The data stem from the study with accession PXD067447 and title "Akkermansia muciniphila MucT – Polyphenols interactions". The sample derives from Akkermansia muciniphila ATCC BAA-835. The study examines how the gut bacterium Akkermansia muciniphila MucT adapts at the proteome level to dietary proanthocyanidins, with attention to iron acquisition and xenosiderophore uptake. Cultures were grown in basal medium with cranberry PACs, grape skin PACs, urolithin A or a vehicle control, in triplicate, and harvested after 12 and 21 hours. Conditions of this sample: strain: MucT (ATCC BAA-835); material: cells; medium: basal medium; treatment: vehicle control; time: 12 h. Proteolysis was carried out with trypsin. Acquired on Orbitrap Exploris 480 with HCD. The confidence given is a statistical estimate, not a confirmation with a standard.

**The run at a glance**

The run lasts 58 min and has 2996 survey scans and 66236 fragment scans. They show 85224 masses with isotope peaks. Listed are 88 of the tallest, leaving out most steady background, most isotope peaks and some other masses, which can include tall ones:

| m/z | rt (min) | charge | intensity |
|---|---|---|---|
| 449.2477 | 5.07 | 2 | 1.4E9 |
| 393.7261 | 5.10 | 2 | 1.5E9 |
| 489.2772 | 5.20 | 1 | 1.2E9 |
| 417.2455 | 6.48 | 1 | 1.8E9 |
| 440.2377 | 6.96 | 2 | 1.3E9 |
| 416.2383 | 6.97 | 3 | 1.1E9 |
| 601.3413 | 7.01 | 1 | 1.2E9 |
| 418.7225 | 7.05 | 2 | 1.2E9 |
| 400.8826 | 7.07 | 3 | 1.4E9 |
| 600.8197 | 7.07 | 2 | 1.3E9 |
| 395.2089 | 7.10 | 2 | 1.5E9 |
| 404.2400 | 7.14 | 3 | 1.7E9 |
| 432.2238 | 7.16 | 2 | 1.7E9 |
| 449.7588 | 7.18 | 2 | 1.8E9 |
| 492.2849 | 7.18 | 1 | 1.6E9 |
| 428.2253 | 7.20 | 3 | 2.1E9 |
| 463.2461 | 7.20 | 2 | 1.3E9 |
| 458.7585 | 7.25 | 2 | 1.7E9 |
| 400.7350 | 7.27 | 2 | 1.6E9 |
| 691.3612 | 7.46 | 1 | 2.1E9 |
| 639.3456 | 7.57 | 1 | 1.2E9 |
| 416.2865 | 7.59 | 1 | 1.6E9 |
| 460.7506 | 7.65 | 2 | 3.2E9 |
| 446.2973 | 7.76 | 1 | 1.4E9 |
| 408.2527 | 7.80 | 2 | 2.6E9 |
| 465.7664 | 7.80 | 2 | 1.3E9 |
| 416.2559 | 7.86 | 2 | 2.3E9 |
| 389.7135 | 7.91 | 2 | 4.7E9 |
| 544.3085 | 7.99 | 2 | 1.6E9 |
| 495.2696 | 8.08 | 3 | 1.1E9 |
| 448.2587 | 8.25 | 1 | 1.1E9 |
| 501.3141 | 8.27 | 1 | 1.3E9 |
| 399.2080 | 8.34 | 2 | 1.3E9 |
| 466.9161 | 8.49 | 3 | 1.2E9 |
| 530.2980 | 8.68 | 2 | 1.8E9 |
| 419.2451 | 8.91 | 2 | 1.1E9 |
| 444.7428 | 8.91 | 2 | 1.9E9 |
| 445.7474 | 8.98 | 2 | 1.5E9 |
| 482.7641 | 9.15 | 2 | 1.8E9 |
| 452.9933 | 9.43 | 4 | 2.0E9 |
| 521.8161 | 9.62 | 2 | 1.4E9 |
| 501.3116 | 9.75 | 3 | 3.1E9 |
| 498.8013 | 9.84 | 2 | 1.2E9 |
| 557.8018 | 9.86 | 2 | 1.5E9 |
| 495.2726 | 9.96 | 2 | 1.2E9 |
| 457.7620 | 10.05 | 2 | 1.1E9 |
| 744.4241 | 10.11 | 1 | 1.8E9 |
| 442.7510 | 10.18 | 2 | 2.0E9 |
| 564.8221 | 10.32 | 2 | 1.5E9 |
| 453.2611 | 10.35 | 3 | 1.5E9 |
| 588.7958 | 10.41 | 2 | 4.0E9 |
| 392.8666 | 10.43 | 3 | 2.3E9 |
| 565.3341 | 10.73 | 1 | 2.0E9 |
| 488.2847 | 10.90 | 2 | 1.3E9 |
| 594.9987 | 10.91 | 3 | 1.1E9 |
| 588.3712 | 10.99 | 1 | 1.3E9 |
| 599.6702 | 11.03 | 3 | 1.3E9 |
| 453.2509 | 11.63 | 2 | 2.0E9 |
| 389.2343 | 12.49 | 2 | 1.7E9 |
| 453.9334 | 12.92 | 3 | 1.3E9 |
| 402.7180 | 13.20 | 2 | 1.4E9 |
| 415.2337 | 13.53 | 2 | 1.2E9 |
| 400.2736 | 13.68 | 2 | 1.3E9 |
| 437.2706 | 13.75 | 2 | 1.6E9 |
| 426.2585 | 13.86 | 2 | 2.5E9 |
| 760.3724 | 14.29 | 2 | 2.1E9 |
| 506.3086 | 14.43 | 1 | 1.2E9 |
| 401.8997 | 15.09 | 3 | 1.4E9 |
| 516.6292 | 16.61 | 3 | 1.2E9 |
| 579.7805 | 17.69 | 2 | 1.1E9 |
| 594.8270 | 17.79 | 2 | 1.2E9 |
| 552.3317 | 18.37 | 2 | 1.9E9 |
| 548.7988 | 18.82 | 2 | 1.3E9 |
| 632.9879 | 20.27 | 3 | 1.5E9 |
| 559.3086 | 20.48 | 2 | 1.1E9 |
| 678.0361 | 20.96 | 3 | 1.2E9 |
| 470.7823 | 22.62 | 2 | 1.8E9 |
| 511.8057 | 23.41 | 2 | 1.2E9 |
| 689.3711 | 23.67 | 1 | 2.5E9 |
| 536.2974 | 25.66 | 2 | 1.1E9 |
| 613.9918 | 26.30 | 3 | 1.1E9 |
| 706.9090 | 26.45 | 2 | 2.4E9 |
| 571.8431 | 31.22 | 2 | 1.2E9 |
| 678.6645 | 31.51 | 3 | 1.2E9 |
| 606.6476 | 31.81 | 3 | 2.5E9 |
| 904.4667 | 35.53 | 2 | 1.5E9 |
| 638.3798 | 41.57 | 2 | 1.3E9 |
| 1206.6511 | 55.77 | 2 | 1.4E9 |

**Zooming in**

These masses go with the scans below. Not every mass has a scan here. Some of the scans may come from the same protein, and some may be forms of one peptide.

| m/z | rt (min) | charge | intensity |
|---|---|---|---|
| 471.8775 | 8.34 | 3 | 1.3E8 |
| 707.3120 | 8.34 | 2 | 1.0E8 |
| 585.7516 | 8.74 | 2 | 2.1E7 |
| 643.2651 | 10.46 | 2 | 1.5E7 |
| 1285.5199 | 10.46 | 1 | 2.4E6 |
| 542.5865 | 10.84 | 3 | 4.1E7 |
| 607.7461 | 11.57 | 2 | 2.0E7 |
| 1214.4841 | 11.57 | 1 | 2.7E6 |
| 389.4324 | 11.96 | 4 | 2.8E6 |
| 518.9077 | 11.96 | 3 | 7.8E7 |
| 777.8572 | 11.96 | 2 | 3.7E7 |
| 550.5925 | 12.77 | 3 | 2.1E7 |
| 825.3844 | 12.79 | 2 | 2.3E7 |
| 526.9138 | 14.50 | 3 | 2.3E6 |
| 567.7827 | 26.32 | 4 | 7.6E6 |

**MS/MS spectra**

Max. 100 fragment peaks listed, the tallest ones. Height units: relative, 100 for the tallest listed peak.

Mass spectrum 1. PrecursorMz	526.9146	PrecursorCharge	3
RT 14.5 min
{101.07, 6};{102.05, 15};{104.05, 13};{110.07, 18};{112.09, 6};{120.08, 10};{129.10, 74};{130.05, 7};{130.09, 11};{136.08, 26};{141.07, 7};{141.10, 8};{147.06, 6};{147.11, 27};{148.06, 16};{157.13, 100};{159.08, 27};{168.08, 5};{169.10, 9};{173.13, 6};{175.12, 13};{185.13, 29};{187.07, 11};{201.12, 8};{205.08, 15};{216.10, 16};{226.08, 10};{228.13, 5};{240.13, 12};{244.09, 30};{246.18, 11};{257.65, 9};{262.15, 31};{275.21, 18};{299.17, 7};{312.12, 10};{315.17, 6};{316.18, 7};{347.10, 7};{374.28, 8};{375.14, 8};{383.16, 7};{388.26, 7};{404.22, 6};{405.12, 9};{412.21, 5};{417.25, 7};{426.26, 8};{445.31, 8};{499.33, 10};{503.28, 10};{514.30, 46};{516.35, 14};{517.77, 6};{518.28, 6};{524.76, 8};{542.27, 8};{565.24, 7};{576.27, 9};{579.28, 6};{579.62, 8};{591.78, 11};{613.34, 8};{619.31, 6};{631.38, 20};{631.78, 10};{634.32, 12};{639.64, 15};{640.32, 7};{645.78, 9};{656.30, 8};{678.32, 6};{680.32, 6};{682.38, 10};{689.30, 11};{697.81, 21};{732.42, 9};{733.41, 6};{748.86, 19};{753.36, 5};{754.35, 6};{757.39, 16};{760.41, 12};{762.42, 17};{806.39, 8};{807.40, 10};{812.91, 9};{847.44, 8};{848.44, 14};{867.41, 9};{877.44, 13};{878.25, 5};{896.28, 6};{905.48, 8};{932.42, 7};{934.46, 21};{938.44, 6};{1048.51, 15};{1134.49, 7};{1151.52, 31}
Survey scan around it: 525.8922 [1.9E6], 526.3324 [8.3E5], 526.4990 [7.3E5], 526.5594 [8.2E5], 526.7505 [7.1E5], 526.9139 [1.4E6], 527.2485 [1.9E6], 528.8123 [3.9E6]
Interpreted peaks: no ion series assigned
Putative peptide: no reliable match

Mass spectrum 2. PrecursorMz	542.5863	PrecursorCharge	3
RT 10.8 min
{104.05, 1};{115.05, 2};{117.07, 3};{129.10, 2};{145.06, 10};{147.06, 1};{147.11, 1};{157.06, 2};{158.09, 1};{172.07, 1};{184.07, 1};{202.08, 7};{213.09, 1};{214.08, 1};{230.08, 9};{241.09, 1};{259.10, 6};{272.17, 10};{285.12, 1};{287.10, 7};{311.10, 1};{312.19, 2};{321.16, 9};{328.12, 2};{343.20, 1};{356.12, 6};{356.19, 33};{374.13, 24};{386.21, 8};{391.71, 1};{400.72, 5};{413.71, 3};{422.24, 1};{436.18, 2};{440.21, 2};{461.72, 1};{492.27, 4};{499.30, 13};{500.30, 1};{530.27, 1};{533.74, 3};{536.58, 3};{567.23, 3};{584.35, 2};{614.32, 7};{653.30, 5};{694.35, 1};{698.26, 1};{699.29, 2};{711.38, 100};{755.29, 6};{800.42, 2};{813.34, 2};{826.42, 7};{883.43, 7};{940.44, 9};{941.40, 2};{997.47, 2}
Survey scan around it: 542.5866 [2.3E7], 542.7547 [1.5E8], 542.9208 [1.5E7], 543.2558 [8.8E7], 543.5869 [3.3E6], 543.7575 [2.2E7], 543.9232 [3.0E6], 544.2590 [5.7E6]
Interpreted peaks: 147.11 is y1 +K; 321.16 is y2 +C[Propionamide]; 436.18 is y3 +D; 567.23 is y4 +M; 698.26 is y5 +M; 755.29 is y6 +G; 584.35 is b5; 343.20 is b6 2+ +T; 800.42 is b7 +D; 400.72 is b7 2+; 530.27 is b10 2+ +AGM; 653.30 is b12 2+ +MD; 129.10 is y1-H2O; 391.71 is b7-H2O 2+; 536.58 is parent-H2O 3+; 104.05 is Imm-M
Putative peptide: ALRDKTDAGMMDC[Propionamide]K [about even, 40%]
Source protein: Elongation factor Ts (tsf, B2UPX5), if the peptide is right

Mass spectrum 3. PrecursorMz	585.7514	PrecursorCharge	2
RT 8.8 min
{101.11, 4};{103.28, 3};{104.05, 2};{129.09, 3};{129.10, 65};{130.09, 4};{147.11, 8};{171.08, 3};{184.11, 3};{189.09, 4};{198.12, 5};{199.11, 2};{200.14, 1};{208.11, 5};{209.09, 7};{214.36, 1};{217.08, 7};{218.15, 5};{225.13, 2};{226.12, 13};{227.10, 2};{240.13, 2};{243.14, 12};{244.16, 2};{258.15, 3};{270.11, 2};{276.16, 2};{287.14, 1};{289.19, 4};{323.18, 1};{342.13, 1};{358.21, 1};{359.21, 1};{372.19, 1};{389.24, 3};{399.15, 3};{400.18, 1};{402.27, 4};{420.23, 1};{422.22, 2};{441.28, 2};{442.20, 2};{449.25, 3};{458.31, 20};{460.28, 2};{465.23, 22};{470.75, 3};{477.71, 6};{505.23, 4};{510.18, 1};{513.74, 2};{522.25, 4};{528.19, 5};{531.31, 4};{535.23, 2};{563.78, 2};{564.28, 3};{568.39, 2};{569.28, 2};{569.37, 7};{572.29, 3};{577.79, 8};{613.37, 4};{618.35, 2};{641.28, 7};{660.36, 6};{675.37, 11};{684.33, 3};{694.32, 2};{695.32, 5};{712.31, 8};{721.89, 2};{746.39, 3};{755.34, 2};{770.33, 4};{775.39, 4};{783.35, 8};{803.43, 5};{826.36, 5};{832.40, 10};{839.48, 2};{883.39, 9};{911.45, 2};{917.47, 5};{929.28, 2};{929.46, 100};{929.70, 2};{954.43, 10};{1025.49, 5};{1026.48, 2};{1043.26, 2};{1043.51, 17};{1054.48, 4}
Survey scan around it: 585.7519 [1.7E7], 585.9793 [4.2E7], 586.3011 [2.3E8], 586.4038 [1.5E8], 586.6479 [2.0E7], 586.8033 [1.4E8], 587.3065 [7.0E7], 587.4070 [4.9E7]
Interpreted peaks: 147.11 is y1 +K; 449.25 is y3 +C[Propionamide]K; 564.28 is y4 +D; 695.32 is y5 +M; 826.36 is y6 +M; 883.39 is y7 +G; 442.20 is y7 2+; 477.71 is y8 2+ +A; 535.23 is y9 2+ +D; 217.08 is b2 +TD; 129.10 is y1-H2O; 130.09 is y1-NH3; 270.11 is b3-H2O; 189.09 is a2; 101.11 is Imm-K; 104.05 is Imm-M
Putative peptide: TDAGMMDC[Propionamide]KK [about even, 40%]
Source protein: Elongation factor Ts (tsf, B2UPX5), if the peptide is right

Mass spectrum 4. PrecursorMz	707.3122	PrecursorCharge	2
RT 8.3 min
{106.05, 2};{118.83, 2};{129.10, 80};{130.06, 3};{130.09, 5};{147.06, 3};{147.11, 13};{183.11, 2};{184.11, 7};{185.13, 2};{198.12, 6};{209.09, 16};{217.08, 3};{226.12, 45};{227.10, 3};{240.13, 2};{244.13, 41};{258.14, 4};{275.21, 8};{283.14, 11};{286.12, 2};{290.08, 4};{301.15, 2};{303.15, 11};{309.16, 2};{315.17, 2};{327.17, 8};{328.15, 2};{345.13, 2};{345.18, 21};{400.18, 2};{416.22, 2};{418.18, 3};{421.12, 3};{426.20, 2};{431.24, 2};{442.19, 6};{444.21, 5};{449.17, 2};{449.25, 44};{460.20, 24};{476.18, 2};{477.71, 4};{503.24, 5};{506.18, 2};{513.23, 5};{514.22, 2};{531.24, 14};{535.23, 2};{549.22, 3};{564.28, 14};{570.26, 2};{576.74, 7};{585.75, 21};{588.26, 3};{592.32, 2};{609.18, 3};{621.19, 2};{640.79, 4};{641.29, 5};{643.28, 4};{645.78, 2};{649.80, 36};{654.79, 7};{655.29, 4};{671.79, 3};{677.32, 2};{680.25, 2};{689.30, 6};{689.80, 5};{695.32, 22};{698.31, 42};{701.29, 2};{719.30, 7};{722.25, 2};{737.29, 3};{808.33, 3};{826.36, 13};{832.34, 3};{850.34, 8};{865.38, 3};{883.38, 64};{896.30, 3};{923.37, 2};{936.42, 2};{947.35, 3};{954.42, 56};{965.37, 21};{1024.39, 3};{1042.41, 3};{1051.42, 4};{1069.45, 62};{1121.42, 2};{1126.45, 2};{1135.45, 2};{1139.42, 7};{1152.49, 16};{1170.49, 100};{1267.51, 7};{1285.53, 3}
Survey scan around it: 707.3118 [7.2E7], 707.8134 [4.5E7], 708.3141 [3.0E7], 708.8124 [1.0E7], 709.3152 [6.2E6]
Interpreted peaks: 147.11 is y1 +K; 275.21 is y2 +K; 449.25 is y3 +C[Propionamide]; 564.28 is y4 +D; 695.32 is y5 +M; 826.36 is y6 +M; 883.38 is y7 +G; 442.19 is y7 2+; 954.42 is y8 +A; 477.71 is y8 2+; 1069.45 is y9 +D; 535.23 is y9 2+; 1170.49 is y10 +T; 585.75 is y10 2+; 649.80 is y11 2+ +K; 244.13 is b2 +DK; 345.18 is b3 +T; 460.20 is b4 +D; 531.24 is b5 +A; 588.26 is b6 +G; 719.30 is b7 +M; 850.34 is b8 +M; 965.37 is b9 +D; 1139.42 is b10 +C[Propionamide]; 1267.51 is b11 +K; 129.10 is y1-H2O; 130.09 is y1-NH3; 431.24 is y3-H2O; 1152.49 is y10-H2O; 576.74 is y10-H2O 2+; 640.79 is y11-H2O 2+; 226.12 is b2-H2O; 227.10 is b2-NH3; 327.17 is b3-H2O; 328.15 is b3-NH3; 513.23 is b5-H2O; 570.26 is b6-H2O; 286.12 is b6-NH3 2+; 701.29 is b7-H2O; 832.34 is b8-H2O; 947.35 is b9-H2O; 1121.42 is b10-H2O; 503.24 is a5; 698.31 is parent-H2O 2+; 217.08 is int. TD; 290.08 is int. DC[Propionamide]; 303.15 is int. C[Propionamide]K; 416.22 is int. KTDA; 418.18 is int. DC[Propionamide]K; 421.12 is int. MDC[Propionamide]; 549.22 is int. MDC[Propionamide]K; 641.29 is y11-H2O 2+ M+1
Putative peptide: DKTDAGMMDC[Propionamide]KK [highly likely, 90%]
Source protein: Elongation factor Ts (tsf, B2UPX5)

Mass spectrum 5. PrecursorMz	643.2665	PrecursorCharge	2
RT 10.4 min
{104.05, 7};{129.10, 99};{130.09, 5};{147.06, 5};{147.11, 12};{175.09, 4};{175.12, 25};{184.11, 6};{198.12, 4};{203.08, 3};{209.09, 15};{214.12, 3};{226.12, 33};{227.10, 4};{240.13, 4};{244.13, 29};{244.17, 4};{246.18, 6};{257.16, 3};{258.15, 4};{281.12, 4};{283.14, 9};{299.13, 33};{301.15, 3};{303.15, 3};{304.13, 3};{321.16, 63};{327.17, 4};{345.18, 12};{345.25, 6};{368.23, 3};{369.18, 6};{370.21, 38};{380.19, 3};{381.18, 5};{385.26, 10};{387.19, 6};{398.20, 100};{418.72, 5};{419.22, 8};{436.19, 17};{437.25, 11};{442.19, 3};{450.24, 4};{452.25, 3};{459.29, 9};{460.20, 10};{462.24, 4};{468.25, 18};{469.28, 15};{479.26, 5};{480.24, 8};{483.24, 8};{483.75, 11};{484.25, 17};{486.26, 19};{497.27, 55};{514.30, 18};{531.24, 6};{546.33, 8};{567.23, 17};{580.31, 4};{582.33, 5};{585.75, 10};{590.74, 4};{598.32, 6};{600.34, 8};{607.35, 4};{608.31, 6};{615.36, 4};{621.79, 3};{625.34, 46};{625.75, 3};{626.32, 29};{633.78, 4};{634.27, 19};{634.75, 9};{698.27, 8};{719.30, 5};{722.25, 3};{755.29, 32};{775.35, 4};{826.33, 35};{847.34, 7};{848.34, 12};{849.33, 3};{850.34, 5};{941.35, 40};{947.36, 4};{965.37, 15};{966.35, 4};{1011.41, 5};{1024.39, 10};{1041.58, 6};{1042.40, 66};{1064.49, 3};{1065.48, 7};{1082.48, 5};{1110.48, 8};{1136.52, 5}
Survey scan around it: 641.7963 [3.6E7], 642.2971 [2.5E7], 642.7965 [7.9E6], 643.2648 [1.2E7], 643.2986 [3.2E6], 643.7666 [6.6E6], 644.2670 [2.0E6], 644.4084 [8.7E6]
Compared with scan 4, this peptide measures about 128.09 Da lighter. Shared peaks include scan 4's b2, b3, b4, b5, b7, b8, b9 and y1. Shifted by that mass: that scan's y3 to 321.16 (y2 here), y4 to 436.19 (y3 here), y5 to 567.23 (y4 here), y6 to 698.27 (y5 here), y7 to 755.29 (y6 here).
Interpreted peaks: 147.11 is y1 +K; 321.16 is y2 +C[Propionamide]; 436.19 is y3 +D; 567.23 is y4 +M; 698.27 is y5 +M; 755.29 is y6 +G; 826.33 is y7 +A; 941.35 is y8 +D; 1042.40 is y9 +T; 585.75 is y10 2+ +K; 244.13 is b2 +DK; 345.18 is b3 +T; 460.20 is b4 +D; 531.24 is b5 +A; 719.30 is b7 +GM; 850.34 is b8 +M; 965.37 is b9 +D; 129.10 is y1-H2O; 130.09 is y1-NH3; 303.15 is y2-H2O; 304.13 is y2-NH3; 1024.39 is y9-H2O; 226.12 is b2-H2O; 327.17 is b3-H2O; 442.19 is b4-H2O; 947.36 is b9-H2O; 634.75 is parent-NH3 2+; 104.05 is Imm-M
Putative peptide: DKTDAGMMDC[Propionamide]K [highly likely, 90%]
Source protein: Elongation factor Ts (tsf, B2UPX5)

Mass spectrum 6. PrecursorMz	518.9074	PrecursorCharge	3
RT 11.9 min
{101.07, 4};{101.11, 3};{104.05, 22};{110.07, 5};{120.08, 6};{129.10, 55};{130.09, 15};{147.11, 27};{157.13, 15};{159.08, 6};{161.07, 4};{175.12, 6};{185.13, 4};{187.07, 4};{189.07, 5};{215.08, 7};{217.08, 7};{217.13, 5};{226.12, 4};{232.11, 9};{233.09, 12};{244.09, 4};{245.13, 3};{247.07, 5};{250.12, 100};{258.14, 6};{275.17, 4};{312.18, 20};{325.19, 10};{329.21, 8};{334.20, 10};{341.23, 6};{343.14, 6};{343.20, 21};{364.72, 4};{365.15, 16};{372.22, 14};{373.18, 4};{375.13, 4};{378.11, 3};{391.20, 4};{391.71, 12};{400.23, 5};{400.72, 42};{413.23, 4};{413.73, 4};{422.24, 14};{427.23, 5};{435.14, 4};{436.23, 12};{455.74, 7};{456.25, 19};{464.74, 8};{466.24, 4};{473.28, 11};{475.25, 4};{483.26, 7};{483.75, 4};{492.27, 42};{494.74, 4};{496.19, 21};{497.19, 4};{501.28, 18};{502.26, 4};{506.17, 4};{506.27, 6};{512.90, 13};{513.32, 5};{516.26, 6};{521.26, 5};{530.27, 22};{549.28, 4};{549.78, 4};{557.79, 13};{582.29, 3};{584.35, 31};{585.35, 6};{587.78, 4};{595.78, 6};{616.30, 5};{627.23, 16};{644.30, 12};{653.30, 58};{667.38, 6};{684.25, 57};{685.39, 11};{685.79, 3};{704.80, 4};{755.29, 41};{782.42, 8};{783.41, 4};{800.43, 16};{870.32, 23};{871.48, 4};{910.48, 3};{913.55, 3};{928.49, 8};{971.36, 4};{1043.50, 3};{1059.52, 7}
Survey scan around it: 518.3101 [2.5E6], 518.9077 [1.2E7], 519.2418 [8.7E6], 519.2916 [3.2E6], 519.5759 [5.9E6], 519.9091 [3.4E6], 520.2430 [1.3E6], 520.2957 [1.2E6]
Interpreted peaks: 147.11 is y1 +K; 250.12 is y2 +C; 365.15 is y3 +D; 496.19 is y4 +M; 627.23 is y5 +M; 684.25 is y6 +G; 755.29 is y7 +A; 870.32 is y8 +D; 971.36 is y9 +T; 685.79 is y12 2+ +RDK; 185.13 is b2 +AL; 341.23 is b3 +R; 456.25 is b4 +D; 584.35 is b5 +K; 685.39 is b6 +T; 343.20 is b6 2+; 800.43 is b7 +D; 400.72 is b7 2+; 436.23 is b8 2+ +A; 928.49 is b9 +G; 464.74 is b9 2+; 1059.52 is b10 +M; 530.27 is b10 2+; 595.78 is b11 2+ +M; 653.30 is b12 2+ +D; 704.80 is b13 2+ +C; 129.10 is y1-H2O; 130.09 is y1-NH3; 232.11 is y2-H2O; 233.09 is y2-NH3; 334.20 is b6-H2O 2+; 782.42 is b7-H2O; 783.41 is b7-NH3; 391.71 is b7-H2O 2+; 427.23 is b8-H2O 2+; 910.48 is b9-H2O; 455.74 is b9-H2O 2+; 521.26 is b10-H2O 2+; 644.30 is b12-H2O 2+; 157.13 is a2; 512.90 is parent-H2O 3+; 159.08 is int. DA-CO; 161.07 is int. GM-CO; 187.07 is int. DA; 189.07 is int. GM; 217.08 is int. TD; 244.09 is int. DAG; 247.07 is int. MD; 375.13 is int. DAGM; 378.11 is int. MMD; 400.23 is int. RDK; 435.14 is int. GMMD; 501.28 is int. RDKT; 513.32 is int. LRDK; 101.11 is Imm-K; 104.05 is Imm-M
Putative peptide: ALRDKTDAGMMDCK [almost certain, 99%]
Source protein: Elongation factor Ts (tsf, B2UPX5)

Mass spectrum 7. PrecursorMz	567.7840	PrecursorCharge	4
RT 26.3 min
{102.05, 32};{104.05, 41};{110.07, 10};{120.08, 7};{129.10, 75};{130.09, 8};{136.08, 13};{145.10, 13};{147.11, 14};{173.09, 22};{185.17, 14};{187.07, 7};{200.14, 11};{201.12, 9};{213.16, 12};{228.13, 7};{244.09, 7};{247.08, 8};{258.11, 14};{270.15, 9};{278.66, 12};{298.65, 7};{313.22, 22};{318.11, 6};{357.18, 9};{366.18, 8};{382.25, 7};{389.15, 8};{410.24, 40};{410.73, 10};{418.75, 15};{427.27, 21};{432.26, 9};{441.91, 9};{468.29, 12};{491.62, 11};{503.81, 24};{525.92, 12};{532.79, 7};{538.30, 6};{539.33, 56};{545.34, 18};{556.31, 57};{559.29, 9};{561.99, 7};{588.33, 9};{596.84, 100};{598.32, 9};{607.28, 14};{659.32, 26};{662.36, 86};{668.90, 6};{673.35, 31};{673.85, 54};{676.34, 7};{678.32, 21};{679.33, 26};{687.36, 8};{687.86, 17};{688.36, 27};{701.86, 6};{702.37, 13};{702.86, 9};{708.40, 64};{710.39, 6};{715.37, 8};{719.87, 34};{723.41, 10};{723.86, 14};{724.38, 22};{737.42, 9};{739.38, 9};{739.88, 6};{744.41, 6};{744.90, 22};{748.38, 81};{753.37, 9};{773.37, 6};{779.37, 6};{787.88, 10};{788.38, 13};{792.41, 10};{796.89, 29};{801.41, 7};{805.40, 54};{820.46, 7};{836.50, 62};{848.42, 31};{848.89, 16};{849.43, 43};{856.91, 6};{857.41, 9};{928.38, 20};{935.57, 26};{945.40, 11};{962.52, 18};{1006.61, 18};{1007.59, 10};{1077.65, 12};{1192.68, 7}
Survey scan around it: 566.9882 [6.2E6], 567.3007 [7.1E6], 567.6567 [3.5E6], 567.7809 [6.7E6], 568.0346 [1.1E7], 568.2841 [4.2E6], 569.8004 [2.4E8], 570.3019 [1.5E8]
Interpreted peaks: 147.11 is y1 +K; 432.26 is y3 +RE; 545.34 is y4 +L; 708.40 is y5 +Y; 836.50 is y6 +K; 418.75 is y6 2+; 935.57 is y7 +V; 468.29 is y7 2+; 1006.61 is y8 +A; 503.81 is y8 2+; 1077.65 is y9 +A; 539.33 is y9 2+; 1192.68 is y10 +D; 596.84 is y10 2+; 662.36 is y11 2+ +M; 441.91 is y11 3+; 719.87 is y12 2+ +D; 748.38 is y13 2+ +G; 805.40 is y14 2+ +N; 856.91 is y15 2+ +C; 200.14 is b2 +KA; 313.22 is b3 +L; 427.27 is b4 +N; 556.31 is b5 +E; 278.66 is b5 2+; 659.32 is b6 +C; 773.37 is b7 +N; 945.40 is b9 +GD; 129.10 is y1-H2O; 130.09 is y1-NH3; 588.33 is y10-NH3 2+; 739.38 is y13-H2O 2+; 739.88 is y13-NH3 2+; 796.89 is y14-NH3 2+; 410.24 is b4-NH3; 538.30 is b5-H2O; 270.15 is b5-NH3 2+; 928.38 is b9-NH3; 187.07 is int. DA; 228.13 is int. LN; 244.09 is int. NE; 247.08 is int. DM; 258.11 is int. DAA; 318.11 is int. MDA; 357.18 is int. LNE; 389.15 is int. MDAA; 102.05 is Imm-E; 104.05 is Imm-M; 136.08 is Imm-Y; 857.41 is y15 2+ M+1
Putative peptide: KALNECNGDMDAAVKYLREK [almost certain, 99%]
Source protein: Elongation factor Ts (tsf, B2UPX5)

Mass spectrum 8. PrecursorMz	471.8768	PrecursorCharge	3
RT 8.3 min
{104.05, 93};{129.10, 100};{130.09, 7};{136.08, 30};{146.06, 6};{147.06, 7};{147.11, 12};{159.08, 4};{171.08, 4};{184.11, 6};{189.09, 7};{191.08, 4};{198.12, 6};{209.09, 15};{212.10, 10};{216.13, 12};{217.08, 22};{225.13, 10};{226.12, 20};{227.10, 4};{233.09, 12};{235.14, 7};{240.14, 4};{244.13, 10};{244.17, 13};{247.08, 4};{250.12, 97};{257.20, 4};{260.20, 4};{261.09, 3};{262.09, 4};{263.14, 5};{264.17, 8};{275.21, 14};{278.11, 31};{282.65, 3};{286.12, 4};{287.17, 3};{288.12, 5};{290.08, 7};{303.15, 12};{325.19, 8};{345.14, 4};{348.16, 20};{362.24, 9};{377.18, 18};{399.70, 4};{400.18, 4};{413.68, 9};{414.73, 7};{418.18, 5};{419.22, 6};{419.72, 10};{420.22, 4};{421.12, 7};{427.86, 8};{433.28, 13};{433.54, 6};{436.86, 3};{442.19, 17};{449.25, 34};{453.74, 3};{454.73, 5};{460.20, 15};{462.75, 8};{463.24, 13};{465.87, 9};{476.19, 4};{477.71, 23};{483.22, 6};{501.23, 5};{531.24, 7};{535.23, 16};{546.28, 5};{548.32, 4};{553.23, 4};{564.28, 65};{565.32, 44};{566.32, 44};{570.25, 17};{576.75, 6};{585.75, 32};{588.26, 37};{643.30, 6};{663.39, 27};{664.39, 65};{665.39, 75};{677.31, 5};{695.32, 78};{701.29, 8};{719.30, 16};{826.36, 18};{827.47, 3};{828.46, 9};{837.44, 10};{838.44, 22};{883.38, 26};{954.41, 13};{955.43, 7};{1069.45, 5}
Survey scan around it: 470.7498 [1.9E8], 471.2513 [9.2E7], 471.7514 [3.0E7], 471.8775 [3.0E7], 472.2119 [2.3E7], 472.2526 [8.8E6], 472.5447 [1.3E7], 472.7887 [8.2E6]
Same neutral mass as scan 4, at another charge and at about the same time. The peaks in common include scan 4's y6, y7, y7 2+, y8, y8 2+, y9, y9 2+ and y10 2+.
Interpreted peaks: 147.11 is y1 +K; 275.21 is y2 +K; 449.25 is y3 +C[Propionamide]; 225.13 is y3 2+; 564.28 is y4 +D; 282.65 is y4 2+; 695.32 is y5 +M; 348.16 is y5 2+; 826.36 is y6 +M; 413.68 is y6 2+; 883.38 is y7 +G; 442.19 is y7 2+; 954.41 is y8 +A; 477.71 is y8 2+; 1069.45 is y9 +D; 535.23 is y9 2+; 585.75 is y10 2+ +T; 433.54 is y11 3+ +K; 244.13 is b2 +DK; 460.20 is b4 +TD; 531.24 is b5 +A; 588.26 is b6 +G; 719.30 is b7 +M; 129.10 is y1-H2O; 130.09 is y1-NH3; 257.20 is y2-H2O; 546.28 is y4-H2O; 677.31 is y5-H2O; 576.75 is y10-H2O 2+; 226.12 is b2-H2O; 227.10 is b2-NH3; 570.25 is b6-H2O; 286.12 is b6-NH3 2+; 701.29 is b7-H2O; 216.13 is a2; 465.87 is parent-H2O 3+; 189.09 is int. TD-CO; 217.08 is int. TD; 247.08 is int. MD; 288.12 is int. TDA; 290.08 is int. DC[Propionamide]; 303.15 is int. C[Propionamide]K; 421.12 is int. MDC[Propionamide]; 104.05 is Imm-M
Putative peptide: DKTDAGMMDC[Propionamide]KK [highly likely, 90%]
Source protein: Elongation factor Ts (tsf, B2UPX5)

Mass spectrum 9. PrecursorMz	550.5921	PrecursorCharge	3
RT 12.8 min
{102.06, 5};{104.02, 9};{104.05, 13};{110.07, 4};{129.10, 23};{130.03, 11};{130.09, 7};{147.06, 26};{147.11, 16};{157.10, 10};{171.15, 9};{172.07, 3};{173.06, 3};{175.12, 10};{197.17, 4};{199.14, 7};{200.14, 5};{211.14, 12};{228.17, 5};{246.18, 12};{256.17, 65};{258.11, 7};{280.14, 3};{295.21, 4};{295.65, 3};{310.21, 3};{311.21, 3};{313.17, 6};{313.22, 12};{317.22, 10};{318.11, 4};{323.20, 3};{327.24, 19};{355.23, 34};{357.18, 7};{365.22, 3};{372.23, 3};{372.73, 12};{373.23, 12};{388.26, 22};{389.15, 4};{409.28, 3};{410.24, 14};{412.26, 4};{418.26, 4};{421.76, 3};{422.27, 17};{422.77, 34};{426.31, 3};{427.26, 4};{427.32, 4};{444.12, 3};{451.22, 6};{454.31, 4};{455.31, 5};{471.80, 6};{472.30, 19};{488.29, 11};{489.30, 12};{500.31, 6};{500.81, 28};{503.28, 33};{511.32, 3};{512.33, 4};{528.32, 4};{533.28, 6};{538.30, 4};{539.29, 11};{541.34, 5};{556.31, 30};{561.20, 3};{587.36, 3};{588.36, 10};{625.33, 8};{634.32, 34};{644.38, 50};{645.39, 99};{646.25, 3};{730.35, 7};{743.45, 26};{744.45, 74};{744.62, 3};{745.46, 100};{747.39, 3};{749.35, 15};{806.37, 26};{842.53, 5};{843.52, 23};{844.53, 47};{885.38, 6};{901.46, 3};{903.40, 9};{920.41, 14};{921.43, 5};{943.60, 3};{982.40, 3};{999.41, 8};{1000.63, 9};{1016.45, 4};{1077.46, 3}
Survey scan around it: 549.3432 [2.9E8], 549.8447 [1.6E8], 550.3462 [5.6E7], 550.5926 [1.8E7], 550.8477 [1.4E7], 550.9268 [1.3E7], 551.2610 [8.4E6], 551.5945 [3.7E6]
Against scan 7, this peptide measures about 618.35 Da lighter. Shared peaks include that scan's b2, b3, b4, b5 and y1. Shifted by that mass: that scan's y7 to 317.22 (y3 here), y8 to 388.26 (y4 here).
Interpreted peaks: 147.11 is y1 +K; 246.18 is y2 +V; 317.22 is y3 +A; 388.26 is y4 +A; 503.28 is y5 +D; 634.32 is y6 +M; 749.35 is y7 +D; 806.37 is y8 +G; 920.41 is y9 +N; 200.14 is b2 +KA; 313.22 is b3 +L; 427.26 is b4 +N; 556.31 is b5 +E; 730.35 is b6 +C[Propionamide]; 451.22 is b8 2+ +NG; 1016.45 is b9 +D; 129.10 is y1-H2O; 130.09 is y1-NH3; 228.17 is y2-H2O; 903.40 is y9-NH3; 295.21 is b3-H2O; 410.24 is b4-NH3; 538.30 is b5-H2O; 539.29 is b5-NH3; 999.41 is b9-NH3; 528.32 is a5; 258.11 is int. DAA; 318.11 is int. MDA; 357.18 is int. LNE; 389.15 is int. MDAA; 102.06 is Imm-E; 104.05 is Imm-M
Putative peptide: KALNEC[Propionamide]NGDMDAAVK [highly likely, 90%]
Source protein: Elongation factor Ts (tsf, B2UPX5)

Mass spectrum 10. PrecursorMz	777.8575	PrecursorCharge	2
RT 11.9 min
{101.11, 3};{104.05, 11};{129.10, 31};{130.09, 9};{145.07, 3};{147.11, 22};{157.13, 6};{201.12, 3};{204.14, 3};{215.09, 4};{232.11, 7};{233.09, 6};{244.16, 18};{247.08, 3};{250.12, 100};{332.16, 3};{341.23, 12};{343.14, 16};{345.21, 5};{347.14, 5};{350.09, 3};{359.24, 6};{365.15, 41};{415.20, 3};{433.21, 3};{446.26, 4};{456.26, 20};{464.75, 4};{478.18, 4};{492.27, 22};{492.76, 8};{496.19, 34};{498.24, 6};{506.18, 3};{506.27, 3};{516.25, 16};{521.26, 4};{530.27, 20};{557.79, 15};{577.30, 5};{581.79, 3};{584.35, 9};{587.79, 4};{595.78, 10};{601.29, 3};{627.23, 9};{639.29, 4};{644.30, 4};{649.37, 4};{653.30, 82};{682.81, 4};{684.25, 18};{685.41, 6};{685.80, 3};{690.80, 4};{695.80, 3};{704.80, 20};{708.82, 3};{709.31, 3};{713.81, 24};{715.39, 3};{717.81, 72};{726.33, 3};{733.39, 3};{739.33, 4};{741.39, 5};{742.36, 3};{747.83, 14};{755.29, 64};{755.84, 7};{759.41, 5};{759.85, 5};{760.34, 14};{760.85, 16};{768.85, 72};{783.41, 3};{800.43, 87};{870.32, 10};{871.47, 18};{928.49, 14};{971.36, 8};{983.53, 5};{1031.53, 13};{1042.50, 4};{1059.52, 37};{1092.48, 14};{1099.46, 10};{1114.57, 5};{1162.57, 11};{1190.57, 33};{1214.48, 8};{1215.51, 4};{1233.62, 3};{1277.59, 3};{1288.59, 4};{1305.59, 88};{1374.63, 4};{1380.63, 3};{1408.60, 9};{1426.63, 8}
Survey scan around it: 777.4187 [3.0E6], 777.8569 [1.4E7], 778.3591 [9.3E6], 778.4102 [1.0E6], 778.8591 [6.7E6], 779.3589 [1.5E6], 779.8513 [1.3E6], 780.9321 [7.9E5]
Same neutral mass as scan 6, at another charge and at about the same time. Recurring here: scan 6's y3, y4, y5, y6, y7, y8, y9 and y12 2+.
Interpreted peaks: 147.11 is y1 +K; 250.12 is y2 +C; 365.15 is y3 +D; 496.19 is y4 +M; 627.23 is y5 +M; 684.25 is y6 +G; 755.29 is y7 +A; 870.32 is y8 +D; 971.36 is y9 +T; 1099.46 is y10 +K; 1214.48 is y11 +D; 685.80 is y12 2+ +R; 341.23 is b3 +ALR; 456.26 is b4 +D; 584.35 is b5 +K; 685.41 is b6 +T; 800.43 is b7 +D; 871.47 is b8 +A; 928.49 is b9 +G; 464.75 is b9 2+; 1059.52 is b10 +M; 530.27 is b10 2+; 1190.57 is b11 +M; 595.78 is b11 2+; 1305.59 is b12 +D; 653.30 is b12 2+; 1408.60 is b13 +C; 704.80 is b13 2+; 129.10 is y1-H2O; 130.09 is y1-NH3; 232.11 is y2-H2O; 233.09 is y2-NH3; 347.14 is y3-H2O; 478.18 is y4-H2O; 783.41 is b7-NH3; 1042.50 is b10-NH3; 521.26 is b10-H2O 2+; 644.30 is b12-H2O 2+; 695.80 is b13-H2O 2+; 157.13 is a2; 1031.53 is a10; 1162.57 is a11; 1277.59 is a12; 768.85 is parent-H2O 2+; 247.08 is int. MD; 101.11 is Imm-K; 104.05 is Imm-M
Putative peptide: ALRDKTDAGMMDCK [almost certain, 99%]
Source protein: Elongation factor Ts (tsf, B2UPX5)

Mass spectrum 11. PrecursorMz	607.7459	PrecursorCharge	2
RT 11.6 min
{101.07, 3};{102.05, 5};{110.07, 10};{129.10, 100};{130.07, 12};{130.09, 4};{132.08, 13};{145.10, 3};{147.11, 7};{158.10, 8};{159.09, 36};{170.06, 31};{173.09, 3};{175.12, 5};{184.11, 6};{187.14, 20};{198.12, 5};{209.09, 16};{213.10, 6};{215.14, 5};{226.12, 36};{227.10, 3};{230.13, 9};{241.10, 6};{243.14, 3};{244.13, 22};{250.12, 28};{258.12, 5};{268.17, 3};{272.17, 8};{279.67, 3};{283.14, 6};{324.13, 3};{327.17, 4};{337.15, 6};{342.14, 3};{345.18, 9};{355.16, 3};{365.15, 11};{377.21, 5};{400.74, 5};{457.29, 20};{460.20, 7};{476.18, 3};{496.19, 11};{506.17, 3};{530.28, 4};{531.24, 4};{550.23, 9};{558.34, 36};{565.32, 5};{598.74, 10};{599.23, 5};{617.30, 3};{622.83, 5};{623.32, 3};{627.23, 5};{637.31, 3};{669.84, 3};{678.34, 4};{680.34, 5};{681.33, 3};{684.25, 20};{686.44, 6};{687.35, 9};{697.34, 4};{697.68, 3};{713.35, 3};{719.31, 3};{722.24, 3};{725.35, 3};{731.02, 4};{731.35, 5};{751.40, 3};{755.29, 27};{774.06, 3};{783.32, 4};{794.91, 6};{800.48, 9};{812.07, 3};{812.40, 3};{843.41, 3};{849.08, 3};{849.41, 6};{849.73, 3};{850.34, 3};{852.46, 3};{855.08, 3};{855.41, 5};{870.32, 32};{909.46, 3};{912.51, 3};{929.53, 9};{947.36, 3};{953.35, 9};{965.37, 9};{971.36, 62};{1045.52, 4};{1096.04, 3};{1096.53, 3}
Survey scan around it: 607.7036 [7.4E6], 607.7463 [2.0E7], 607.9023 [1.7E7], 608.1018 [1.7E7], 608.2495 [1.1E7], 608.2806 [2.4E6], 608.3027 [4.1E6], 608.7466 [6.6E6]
Relative to scan 5, the neutral mass is about 71.04 Da lighter. Recurring here: scan 5's b2, b3, b4, b5, b7, b8, b9 and y1. Shifted by that mass: scan 5's y2 to 250.12, y3 to 365.15, y4 to 496.19, y5 to 627.23, y6 to 684.25.
Interpreted peaks: 147.11 is y1 +K; 250.12 is y2 +C; 365.15 is y3 +D; 496.19 is y4 +M; 627.23 is y5 +M; 684.25 is y6 +G; 755.29 is y7 +A; 870.32 is y8 +D; 971.36 is y9 +T; 550.23 is y10 2+ +K; 244.13 is b2 +DK; 345.18 is b3 +T; 460.20 is b4 +D; 531.24 is b5 +A; 719.31 is b7 +GM; 850.34 is b8 +M; 965.37 is b9 +D; 129.10 is y1-H2O; 130.09 is y1-NH3; 953.35 is y9-H2O; 226.12 is b2-H2O; 227.10 is b2-NH3; 327.17 is b3-H2O; 947.36 is b9-H2O; 598.74 is parent-H2O 2+; 599.23 is parent-NH3 2+
Putative peptide: DKTDAGMMDCK [almost certain, 99%]
Source protein: Elongation factor Ts (tsf, B2UPX5)

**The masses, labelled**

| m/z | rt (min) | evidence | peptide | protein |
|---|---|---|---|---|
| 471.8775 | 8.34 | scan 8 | DKTDAGMMDC[Propionamide]KK | tsf |
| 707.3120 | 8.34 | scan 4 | DKTDAGMMDC[Propionamide]KK | tsf |
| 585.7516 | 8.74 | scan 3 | TDAGMMDC[Propionamide]KK (only a guess) | tsf, if the peptide is right |
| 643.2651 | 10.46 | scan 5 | DKTDAGMMDC[Propionamide]K | tsf |
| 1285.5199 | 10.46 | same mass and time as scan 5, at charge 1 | DKTDAGMMDC[Propionamide]K | tsf |
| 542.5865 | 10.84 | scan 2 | ALRDKTDAGMMDC[Propionamide]K (only a guess) | tsf, if the peptide is right |
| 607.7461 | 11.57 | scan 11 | DKTDAGMMDCK | tsf |
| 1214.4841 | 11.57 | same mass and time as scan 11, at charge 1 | DKTDAGMMDCK | tsf |
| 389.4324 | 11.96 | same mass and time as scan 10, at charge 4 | ALRDKTDAGMMDCK | tsf |
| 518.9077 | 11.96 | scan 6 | ALRDKTDAGMMDCK | tsf |
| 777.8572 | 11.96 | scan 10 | ALRDKTDAGMMDCK | tsf |
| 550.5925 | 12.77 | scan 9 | KALNEC[Propionamide]NGDMDAAVK | tsf |
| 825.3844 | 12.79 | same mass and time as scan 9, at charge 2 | KALNEC[Propionamide]NGDMDAAVK | tsf |
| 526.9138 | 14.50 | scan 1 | unlabelled | - |
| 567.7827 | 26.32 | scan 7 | KALNECNGDMDAAVKYLREK | tsf |

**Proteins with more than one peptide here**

- Scans 4, 5, 6, 7, 8, 9, 10 and 11: 5 peptides of Elongation factor Ts (tsf, B2UPX5). These scans cover residues 11-44 of its 292 residues. Scans 2 and 3 may belong here too.